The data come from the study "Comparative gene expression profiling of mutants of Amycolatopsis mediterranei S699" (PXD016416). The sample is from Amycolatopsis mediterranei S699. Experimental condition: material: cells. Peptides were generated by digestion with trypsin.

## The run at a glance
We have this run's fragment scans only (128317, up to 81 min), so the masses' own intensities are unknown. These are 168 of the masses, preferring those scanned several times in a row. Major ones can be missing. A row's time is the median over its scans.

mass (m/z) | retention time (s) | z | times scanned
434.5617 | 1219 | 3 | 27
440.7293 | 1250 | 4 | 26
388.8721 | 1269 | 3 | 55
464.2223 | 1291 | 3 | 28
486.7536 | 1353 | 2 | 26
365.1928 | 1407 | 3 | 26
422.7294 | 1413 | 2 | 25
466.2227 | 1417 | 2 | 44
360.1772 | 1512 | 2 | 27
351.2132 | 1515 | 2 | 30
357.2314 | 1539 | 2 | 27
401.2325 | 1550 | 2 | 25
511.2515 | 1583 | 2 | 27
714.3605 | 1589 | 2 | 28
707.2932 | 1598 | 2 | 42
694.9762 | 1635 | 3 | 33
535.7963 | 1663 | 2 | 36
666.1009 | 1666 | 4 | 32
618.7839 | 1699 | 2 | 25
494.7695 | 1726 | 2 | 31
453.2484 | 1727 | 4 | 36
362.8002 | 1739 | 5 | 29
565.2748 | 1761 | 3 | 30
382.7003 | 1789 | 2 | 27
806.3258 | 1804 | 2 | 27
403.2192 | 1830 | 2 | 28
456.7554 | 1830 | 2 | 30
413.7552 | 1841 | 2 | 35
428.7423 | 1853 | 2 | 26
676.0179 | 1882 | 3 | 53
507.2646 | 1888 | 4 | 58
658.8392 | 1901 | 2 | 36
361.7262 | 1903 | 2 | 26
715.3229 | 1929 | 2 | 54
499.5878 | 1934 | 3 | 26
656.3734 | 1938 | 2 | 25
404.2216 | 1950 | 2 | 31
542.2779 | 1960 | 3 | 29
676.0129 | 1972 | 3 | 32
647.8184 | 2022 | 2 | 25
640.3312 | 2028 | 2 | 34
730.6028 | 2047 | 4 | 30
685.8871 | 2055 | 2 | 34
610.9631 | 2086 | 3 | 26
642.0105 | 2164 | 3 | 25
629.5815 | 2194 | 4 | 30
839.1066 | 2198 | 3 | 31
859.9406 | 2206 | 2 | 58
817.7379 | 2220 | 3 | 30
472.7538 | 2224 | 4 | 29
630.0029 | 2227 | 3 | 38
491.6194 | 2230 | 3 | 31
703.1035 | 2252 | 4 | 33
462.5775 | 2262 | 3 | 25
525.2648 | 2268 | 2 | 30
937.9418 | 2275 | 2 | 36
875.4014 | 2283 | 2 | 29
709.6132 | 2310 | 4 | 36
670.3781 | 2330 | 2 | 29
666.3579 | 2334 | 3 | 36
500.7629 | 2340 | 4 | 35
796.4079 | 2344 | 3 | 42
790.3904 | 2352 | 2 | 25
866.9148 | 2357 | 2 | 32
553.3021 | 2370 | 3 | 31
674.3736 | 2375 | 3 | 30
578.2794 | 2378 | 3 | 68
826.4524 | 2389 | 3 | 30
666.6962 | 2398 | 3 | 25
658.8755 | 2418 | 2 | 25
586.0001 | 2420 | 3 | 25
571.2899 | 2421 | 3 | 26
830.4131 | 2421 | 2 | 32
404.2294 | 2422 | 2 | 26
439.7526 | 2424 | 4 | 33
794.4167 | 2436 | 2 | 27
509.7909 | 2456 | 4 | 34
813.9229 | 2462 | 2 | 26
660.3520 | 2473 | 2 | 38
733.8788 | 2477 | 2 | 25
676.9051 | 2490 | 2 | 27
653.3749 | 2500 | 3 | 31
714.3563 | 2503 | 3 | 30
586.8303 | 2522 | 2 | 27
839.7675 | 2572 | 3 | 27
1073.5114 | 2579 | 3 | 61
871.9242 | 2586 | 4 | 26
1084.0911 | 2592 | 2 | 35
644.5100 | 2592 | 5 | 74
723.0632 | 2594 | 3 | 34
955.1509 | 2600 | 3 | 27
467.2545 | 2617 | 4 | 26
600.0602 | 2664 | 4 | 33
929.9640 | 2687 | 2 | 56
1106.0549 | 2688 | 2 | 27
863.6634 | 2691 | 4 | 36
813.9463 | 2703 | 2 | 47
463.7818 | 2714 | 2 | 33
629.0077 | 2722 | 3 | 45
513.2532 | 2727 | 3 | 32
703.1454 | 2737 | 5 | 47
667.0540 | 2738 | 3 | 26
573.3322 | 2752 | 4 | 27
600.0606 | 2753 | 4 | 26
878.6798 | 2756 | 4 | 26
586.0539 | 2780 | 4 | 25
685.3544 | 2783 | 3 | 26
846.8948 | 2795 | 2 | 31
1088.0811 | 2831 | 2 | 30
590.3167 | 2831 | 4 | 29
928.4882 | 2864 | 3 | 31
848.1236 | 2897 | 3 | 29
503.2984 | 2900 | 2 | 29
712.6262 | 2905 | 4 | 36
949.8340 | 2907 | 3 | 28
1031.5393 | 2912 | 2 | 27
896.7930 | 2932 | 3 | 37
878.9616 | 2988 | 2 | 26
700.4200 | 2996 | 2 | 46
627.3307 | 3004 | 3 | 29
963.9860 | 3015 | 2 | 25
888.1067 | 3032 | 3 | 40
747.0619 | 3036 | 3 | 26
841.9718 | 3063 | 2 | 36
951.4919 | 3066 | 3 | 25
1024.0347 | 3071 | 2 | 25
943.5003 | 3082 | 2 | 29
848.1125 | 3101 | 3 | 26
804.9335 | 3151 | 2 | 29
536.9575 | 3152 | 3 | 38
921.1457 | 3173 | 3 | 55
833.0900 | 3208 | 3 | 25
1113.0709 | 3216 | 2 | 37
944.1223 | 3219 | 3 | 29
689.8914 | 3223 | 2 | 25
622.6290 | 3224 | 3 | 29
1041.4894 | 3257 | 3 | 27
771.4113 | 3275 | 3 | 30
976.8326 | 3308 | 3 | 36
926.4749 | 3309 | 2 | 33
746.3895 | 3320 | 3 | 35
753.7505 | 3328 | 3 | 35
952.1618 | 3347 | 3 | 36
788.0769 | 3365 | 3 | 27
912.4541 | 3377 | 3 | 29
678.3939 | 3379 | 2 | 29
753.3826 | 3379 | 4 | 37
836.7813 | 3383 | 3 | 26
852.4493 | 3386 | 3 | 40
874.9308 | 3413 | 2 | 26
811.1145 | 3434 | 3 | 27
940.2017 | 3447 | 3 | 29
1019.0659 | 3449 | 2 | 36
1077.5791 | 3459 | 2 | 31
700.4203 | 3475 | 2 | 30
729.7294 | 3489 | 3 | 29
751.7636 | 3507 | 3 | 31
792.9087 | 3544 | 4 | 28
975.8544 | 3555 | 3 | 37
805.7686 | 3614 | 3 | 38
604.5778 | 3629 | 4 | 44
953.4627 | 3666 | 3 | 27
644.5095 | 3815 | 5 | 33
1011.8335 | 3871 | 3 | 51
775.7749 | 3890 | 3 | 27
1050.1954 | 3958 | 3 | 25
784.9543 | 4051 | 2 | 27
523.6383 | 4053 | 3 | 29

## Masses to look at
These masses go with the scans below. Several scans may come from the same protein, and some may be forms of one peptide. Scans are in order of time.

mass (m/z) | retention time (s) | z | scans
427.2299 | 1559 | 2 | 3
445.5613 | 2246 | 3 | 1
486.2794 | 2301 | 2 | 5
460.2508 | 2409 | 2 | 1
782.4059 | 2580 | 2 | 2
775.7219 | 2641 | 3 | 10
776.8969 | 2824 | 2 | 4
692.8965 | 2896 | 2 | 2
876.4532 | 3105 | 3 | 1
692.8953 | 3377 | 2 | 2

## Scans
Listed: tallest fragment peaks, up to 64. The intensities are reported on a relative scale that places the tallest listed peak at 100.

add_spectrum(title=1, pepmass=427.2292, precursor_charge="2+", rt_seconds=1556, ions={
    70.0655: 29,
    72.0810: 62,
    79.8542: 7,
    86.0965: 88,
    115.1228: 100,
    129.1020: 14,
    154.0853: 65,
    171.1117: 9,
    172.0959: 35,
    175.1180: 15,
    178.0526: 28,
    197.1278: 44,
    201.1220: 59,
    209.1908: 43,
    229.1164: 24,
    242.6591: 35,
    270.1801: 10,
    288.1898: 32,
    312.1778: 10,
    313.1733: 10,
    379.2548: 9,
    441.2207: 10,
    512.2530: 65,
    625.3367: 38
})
Annotation:
y1 175.1180
y2 312.1778
y3 441.2207
y4 512.2530
y5 625.3367
y5²⁺ 313.1733
b2 229.1164
a2 201.1220
immonium L/I 86.0965
Candidate: DLIAEHR
Certainty: confident

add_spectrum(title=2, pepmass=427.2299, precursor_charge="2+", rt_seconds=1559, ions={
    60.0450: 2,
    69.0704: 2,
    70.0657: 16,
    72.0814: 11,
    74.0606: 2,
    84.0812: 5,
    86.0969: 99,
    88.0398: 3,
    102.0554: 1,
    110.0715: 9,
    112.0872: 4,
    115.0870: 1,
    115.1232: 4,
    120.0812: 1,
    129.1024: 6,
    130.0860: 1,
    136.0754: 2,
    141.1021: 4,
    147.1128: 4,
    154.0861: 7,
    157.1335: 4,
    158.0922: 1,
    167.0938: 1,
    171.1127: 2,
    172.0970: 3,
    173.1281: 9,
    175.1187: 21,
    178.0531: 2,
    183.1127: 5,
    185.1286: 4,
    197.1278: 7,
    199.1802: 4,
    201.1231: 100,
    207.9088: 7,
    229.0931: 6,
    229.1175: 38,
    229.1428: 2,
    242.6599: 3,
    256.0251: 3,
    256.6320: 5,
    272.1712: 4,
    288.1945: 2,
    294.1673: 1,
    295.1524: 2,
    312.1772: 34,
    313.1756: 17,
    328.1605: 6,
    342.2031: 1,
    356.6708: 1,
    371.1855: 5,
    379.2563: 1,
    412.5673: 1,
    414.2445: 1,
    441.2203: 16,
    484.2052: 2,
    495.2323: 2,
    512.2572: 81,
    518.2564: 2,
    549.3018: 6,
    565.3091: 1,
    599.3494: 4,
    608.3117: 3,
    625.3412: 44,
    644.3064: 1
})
The same precursor as scan 1 and at about the same time. Recurring here: that scan's b2, y1, y2, y3, y4, y5 and y5²⁺.
Annotation:
y1 175.1187
y2 312.1772
y3 441.2203
y4 512.2572
y4²⁺ 256.6320
y5 625.3412
y5²⁺ 313.1756
b2 229.1175
b3 342.2031
y1-NH3 158.0922
y2-H2O 294.1673
y2-NH3 295.1524
y4-NH3 495.2323
y5-NH3 608.3117
a1 88.0398
a2 201.1231
int IA-CO 157.1335
int IA 185.1286
immonium L/I 86.0969
immonium E 102.0554
immonium H 110.0715
immonium R-NH3 112.0872
Candidate: DLIAEHR
Certainty: confident

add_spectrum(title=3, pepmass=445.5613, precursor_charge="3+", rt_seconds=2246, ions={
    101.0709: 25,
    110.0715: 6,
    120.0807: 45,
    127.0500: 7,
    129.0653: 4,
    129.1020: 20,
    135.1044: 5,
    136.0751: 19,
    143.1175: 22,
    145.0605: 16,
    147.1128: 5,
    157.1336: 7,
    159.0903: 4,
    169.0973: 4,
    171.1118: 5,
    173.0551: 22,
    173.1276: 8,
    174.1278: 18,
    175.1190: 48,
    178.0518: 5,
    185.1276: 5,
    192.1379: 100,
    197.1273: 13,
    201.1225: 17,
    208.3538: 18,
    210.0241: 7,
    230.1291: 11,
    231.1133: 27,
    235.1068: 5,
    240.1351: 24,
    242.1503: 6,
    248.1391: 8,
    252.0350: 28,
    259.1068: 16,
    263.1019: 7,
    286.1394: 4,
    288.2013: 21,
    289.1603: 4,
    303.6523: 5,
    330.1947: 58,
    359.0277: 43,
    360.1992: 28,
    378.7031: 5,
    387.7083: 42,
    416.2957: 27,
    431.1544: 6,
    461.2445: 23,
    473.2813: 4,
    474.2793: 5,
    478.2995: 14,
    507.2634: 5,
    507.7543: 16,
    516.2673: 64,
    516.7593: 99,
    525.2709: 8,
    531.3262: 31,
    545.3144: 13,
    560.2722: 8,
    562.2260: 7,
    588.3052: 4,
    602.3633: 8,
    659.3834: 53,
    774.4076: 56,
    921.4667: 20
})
Annotation:
y1 175.1190
y2 288.2013
y3 416.2957
y4 531.3262
y5 602.3633
y6 659.3834
y6²⁺ 330.1947
y7 774.4076
y7²⁺ 387.7083
y8 921.4667
y8²⁺ 461.2445
y9²⁺ 525.2709
b2 173.0551
b3 286.1394
y7-H2O²⁺ 378.7031
y9-H2O²⁺ 516.2673
y9-NH3²⁺ 516.7593
a2 145.0605
int GA 129.0653
int GL-CO 143.1175
int GL 171.1118
int FD-CO 235.1068
int LQ 242.1503
int FD 263.1019
immonium Q 101.0709
immonium F 120.0807
Candidate: DGLQFDGADKLR
Certainty: confident

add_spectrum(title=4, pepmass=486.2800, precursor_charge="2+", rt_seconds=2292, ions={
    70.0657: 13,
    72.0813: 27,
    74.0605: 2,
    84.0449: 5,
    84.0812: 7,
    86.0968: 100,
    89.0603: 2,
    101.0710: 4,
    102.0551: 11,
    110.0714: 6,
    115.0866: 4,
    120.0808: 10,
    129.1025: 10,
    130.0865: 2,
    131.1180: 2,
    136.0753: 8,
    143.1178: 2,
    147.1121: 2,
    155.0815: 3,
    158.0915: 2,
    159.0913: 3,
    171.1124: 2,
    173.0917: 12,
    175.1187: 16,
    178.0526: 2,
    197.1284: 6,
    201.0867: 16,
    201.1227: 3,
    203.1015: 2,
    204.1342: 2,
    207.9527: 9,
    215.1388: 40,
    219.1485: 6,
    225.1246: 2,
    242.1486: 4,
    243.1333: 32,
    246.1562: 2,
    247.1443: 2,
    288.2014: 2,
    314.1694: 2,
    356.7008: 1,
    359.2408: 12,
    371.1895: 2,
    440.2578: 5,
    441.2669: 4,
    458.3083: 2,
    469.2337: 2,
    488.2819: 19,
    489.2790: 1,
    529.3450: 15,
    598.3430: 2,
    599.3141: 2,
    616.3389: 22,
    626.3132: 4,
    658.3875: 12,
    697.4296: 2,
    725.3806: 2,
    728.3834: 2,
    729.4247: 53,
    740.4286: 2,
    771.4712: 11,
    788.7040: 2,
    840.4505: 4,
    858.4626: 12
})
Annotation:
y1 175.1187
y2 288.2014
y3 359.2408
y4 488.2819
y5 616.3389
y6 729.4247
y7 858.4626
b2 243.1333
y1-NH3 158.0915
y5-NH3 599.3141
y6-NH3²⁺ 356.7008
y7-H2O 840.4505
b2-H2O 225.1246
a2 215.1388
int EA-CO 173.0917
int EA 201.0867
int LQ 242.1486
int EAL 314.1694
int ELQ 371.1895
immonium E-H2O 84.0449
immonium L/I 86.0968
immonium Q 101.0710
immonium E 102.0551
Candidate: LELQEALR
Certainty: confident

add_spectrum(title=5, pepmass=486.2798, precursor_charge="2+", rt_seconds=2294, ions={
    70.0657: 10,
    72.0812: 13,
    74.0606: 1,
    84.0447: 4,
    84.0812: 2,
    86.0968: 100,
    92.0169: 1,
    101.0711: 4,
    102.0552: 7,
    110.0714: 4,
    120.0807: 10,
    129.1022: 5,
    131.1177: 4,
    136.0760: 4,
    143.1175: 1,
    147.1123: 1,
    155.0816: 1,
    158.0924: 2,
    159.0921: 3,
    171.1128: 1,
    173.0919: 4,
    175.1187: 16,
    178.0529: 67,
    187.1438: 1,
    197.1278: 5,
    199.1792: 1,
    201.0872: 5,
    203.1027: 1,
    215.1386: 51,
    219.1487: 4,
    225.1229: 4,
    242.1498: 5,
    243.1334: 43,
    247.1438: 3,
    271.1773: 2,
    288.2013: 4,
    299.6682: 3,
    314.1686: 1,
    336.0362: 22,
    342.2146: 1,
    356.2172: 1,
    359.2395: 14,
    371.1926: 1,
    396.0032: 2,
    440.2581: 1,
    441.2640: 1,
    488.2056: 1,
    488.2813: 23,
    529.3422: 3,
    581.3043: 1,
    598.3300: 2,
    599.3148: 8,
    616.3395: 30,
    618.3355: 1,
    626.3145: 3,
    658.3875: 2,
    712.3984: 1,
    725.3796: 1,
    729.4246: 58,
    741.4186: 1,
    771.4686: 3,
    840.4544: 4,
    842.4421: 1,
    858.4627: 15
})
The same precursor as scan 4 and at about the same time. Shared peaks include scan 4's b2, y1, y2, y3, y4, y5, y6 and y7.
Annotation:
y1 175.1187
y2 288.2013
y3 359.2395
y4 488.2813
y5 616.3395
y6 729.4246
y7 858.4627
b2 243.1334
b3 356.2172
y1-NH3 158.0924
y2-NH3 271.1773
y3-NH3 342.2146
y5-H2O 598.3300
y5-NH3 599.3148
y5-H2O²⁺ 299.6682
y6-NH3 712.3984
y7-H2O 840.4544
b2-H2O 225.1229
a2 215.1386
int EA-CO 173.0919
int EA 201.0872
int LQ 242.1498
int EAL 314.1686
int ELQ 371.1926
immonium E-H2O 84.0447
immonium L/I 86.0968
immonium Q 101.0711
immonium E 102.0552
Candidate: LELQEALR
Certainty: confident

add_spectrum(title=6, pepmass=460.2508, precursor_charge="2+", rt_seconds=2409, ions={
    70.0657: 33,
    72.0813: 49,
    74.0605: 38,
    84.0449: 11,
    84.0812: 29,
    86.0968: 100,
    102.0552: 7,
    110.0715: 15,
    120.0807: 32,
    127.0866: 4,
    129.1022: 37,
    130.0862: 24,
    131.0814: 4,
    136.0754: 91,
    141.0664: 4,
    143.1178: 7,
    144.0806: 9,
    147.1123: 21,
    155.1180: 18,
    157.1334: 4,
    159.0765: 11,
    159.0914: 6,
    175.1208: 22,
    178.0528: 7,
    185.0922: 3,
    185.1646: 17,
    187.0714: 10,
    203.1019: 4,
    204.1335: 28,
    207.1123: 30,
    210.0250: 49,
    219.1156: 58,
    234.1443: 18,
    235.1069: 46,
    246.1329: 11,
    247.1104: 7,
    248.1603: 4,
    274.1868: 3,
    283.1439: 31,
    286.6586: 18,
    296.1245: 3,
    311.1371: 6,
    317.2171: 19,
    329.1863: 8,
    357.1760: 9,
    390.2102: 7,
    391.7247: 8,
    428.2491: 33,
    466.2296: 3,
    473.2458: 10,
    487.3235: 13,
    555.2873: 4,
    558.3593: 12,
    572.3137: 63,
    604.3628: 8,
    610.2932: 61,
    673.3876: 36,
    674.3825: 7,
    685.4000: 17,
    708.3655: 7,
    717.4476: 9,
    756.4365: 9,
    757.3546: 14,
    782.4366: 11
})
Annotation:
y1 147.1123
y2 204.1335
y3 317.2171
y5 487.3235
y6 558.3593
y7 673.3876
b2 247.1104
y1-H2O 129.1022
y1-NH3 130.0862
a2 219.1156
precursor-CH4SO²⁺ 428.2491
int DAGL 357.1760
immonium V 72.0813
immonium K-NH3 84.0812
immonium L/I 86.0968
Candidate: M(ox)VDAGLLGK
Certainty: confident

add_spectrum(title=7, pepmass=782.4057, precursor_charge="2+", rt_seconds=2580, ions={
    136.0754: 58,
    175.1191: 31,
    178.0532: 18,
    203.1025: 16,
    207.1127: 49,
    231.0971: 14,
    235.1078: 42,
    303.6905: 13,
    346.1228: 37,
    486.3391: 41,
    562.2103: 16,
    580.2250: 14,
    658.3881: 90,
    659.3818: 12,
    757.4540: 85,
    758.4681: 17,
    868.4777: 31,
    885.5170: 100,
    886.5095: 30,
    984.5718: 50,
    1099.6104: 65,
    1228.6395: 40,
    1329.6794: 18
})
Annotation:
y1 175.1191
y4 486.3391
y6 658.3881
y7 757.4540
y8 885.5170
y10 1099.6104
b2 235.1078
b5 580.2250
b5-H2O 562.2103
a2 207.1127
int TE-CO 203.1025
int TE 231.0971
int TED 346.1228
immonium Y 136.0754
Candidate: YATEDVQVGDVLVR
Certainty: confident

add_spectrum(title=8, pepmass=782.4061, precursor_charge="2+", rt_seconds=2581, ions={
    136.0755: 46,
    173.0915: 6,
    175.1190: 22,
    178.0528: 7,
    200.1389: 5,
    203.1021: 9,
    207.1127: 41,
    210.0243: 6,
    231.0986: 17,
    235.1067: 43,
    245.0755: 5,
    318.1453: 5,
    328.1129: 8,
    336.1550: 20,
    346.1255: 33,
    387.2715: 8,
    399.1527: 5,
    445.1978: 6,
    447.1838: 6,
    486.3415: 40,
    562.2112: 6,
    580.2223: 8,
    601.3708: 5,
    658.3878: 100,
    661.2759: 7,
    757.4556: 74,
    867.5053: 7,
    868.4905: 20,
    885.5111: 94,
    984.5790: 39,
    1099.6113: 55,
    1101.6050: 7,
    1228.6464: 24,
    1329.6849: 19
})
Same precursor as scan 7 and at about the same time. The peaks in common include that scan's b2, b5, y1, y4, y6, y7, y8 and y10.
Annotation:
y1 175.1190
y3 387.2715
y4 486.3415
y5 601.3708
y6 658.3878
y7 757.4556
y8 885.5111
y9 984.5790
y10 1099.6113
y11 1228.6464
y12 1329.6849
b2 235.1067
b3 336.1550
b5 580.2223
y8-H2O 867.5053
y8-NH3 868.4905
b3-H2O 318.1453
b4-H2O 447.1838
b5-H2O 562.2112
b6-H2O 661.2759
a2 207.1127
int AT 173.0915
int TE-CO 203.1021
int TE 231.0986
int ED 245.0755
int TED-H2O 328.1129
int TED 346.1255
immonium Y 136.0755
Candidate: YATEDVQVGDVLVR
Certainty: confident

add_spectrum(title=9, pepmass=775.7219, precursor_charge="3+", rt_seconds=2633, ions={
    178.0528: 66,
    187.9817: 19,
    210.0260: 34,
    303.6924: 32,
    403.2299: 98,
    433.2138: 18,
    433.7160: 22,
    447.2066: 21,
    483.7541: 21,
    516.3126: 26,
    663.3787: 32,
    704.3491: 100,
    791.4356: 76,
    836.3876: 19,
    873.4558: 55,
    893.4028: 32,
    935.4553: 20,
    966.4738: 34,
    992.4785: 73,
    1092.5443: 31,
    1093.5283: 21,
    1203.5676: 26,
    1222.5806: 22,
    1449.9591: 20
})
Annotation: nothing assigned
Candidate: not identified

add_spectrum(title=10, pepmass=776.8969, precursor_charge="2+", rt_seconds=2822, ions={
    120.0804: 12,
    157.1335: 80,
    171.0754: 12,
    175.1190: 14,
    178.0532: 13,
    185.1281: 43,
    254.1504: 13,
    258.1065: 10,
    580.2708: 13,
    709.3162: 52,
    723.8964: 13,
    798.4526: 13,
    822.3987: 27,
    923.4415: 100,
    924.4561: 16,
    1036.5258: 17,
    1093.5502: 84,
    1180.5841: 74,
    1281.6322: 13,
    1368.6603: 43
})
Annotation:
y1 175.1190
y4 580.2708
y5 709.3162
y6 822.3987
y7 923.4415
y8 1036.5258
y9 1093.5502
y10 1180.5841
y11 1281.6322
y12 1368.6603
b2 185.1281
b3-H2O 254.1504
a2 157.1335
immonium F 120.0804
Candidate: ALSTSGLTLEEFER
Certainty: confident

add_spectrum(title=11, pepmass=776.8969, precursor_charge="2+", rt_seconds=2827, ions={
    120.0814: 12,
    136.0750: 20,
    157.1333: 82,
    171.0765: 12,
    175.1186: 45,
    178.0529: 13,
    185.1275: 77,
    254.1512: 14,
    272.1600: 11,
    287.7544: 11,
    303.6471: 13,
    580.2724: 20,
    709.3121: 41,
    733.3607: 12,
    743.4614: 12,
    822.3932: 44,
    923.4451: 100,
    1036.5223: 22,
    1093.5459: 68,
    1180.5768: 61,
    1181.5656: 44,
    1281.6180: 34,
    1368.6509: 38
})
The same precursor as scan 10 and at about the same time. Recurring here: that scan's y5, y6, y7, y8, y9, y10, y11 and y12.
Annotation:
y1 175.1186
y4 580.2724
y5 709.3121
y6 822.3932
y7 923.4451
y8 1036.5223
y9 1093.5459
y10 1180.5768
y11 1281.6180
y12 1368.6509
b2 185.1275
b3 272.1600
b3-H2O 254.1512
a2 157.1333
immonium F 120.0814
Candidate: ALSTSGLTLEEFER
Certainty: confident

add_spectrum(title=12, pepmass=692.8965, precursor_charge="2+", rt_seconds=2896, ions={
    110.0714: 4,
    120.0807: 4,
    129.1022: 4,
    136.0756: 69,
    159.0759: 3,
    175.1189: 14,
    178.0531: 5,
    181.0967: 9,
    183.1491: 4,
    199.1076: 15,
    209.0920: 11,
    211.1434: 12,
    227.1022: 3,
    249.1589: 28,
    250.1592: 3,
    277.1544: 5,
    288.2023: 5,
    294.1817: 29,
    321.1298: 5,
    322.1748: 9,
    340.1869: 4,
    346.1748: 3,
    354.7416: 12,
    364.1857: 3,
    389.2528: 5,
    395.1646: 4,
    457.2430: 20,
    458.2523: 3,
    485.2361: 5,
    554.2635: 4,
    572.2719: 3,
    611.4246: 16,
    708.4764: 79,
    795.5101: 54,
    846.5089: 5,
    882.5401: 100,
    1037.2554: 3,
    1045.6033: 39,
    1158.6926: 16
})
Annotation:
y1 175.1189
y2 288.2023
y5 611.4246
y6 708.4764
y6²⁺ 354.7416
y7 795.5101
y8 882.5401
y9 1045.6033
y10 1158.6926
b2 227.1022
b3 340.1869
y7-H2O²⁺ 389.2528
b2-H2O 209.0920
b3-H2O 322.1748
b4-H2O 485.2361
b5-H2O 572.2719
a2 199.1076
int PL-CO 183.1491
int PL 211.1434
int LY-CO 249.1589
int LY 277.1544
int LYS-H2O 346.1748
int LYS 364.1857
immonium Y 136.0756
Candidate: EPLYSSPPLLLR
Certainty: confident

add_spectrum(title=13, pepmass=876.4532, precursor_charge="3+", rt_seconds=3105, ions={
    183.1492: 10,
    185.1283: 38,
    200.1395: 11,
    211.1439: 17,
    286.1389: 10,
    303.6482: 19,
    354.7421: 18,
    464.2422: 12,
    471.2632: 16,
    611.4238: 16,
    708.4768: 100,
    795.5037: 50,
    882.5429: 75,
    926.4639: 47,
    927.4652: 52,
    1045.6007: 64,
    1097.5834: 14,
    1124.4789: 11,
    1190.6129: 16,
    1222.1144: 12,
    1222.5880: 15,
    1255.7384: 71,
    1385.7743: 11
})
Against scan 12, this peptide measures about 1242.56 Da heavier. The peaks in common include that scan's y5, y6, y6²⁺, y7, y8 and y9.
Annotation:
y5 611.4238
y6 708.4768
y6²⁺ 354.7421
y7 795.5037
y8 882.5429
y9 1045.6007
y11 1255.7384
y21²⁺ 1222.1144
b2 185.1283
int PL-CO 183.1492
int PL 211.1439
Candidate: AIADSM(ox)YAEFKEPLYSSPPLLLR
Certainty: probable

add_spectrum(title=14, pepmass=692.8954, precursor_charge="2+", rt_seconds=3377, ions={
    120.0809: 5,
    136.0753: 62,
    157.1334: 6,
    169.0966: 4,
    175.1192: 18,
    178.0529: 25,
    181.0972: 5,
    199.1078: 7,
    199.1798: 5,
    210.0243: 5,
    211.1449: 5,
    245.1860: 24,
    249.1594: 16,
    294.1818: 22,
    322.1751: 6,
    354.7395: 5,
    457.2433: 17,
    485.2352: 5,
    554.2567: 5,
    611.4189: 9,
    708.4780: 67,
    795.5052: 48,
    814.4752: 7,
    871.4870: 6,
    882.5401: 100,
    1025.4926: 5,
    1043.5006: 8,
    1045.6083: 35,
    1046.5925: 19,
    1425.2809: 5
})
Same precursor as scan 12, but 8 min later. Shared peaks include that scan's y1, y5, y6, y6²⁺, y7, y8 and y9.
Annotation:
y1 175.1192
y5 611.4189
y6 708.4780
y6²⁺ 354.7395
y7 795.5052
y8 882.5401
y9 1045.6083
b3-H2O 322.1751
b4-H2O 485.2352
a2 199.1078
int PL 211.1449
immonium Y 136.0753
Candidate: EPLYSSPPLLLR
Certainty: confident

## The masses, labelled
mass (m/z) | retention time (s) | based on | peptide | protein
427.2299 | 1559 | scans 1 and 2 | DLIAEHR | Cytochrome P450 (A0A9R0UCE0)
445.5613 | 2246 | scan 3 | DGLQFDGADKLR | Cytochrome P450 (A0A9R0UCE0)
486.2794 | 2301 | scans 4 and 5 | LELQEALR | Cytochrome P450 (A0A9R0UCE0)
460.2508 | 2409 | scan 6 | M(ox)VDAGLLGK | 3-hydroxybutyryl-CoA dehydrogenase (A0A9R0P7E9)
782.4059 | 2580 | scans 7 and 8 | YATEDVQVGDVLVR | Cytochrome P450 (A0A9R0UCE0)
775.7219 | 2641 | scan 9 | unassigned | -
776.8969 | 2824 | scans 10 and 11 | ALSTSGLTLEEFER | Cytochrome P450 (A0A9R0UCE0)
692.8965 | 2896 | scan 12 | EPLYSSPPLLLR | 3-hydroxybutyryl-CoA dehydrogenase (A0A9R0P7E9)
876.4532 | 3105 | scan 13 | AIADSM(ox)YAEFKEPLYSSPPLLLR | 3-hydroxybutyryl-CoA dehydrogenase (A0A9R0P7E9)
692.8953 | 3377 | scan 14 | EPLYSSPPLLLR | 3-hydroxybutyryl-CoA dehydrogenase (A0A9R0P7E9)

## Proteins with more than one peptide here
- Scans 1, 2, 3, 4, 5, 7, 8, 10 and 11: 5 peptides of Cytochrome P450 (RAM_36010, A0A9R0UCE0). These scans cover residues 170-183, 194-200, 291-304, 319-330 and 356-363 of its 396 residues.
- Scans 6, 12, 13 and 14: 3 peptides of 3-hydroxybutyryl-CoA dehydrogenase (RAM_46290, A0A9R0P7E9). These scans cover residues 231-262 of its 272 residues.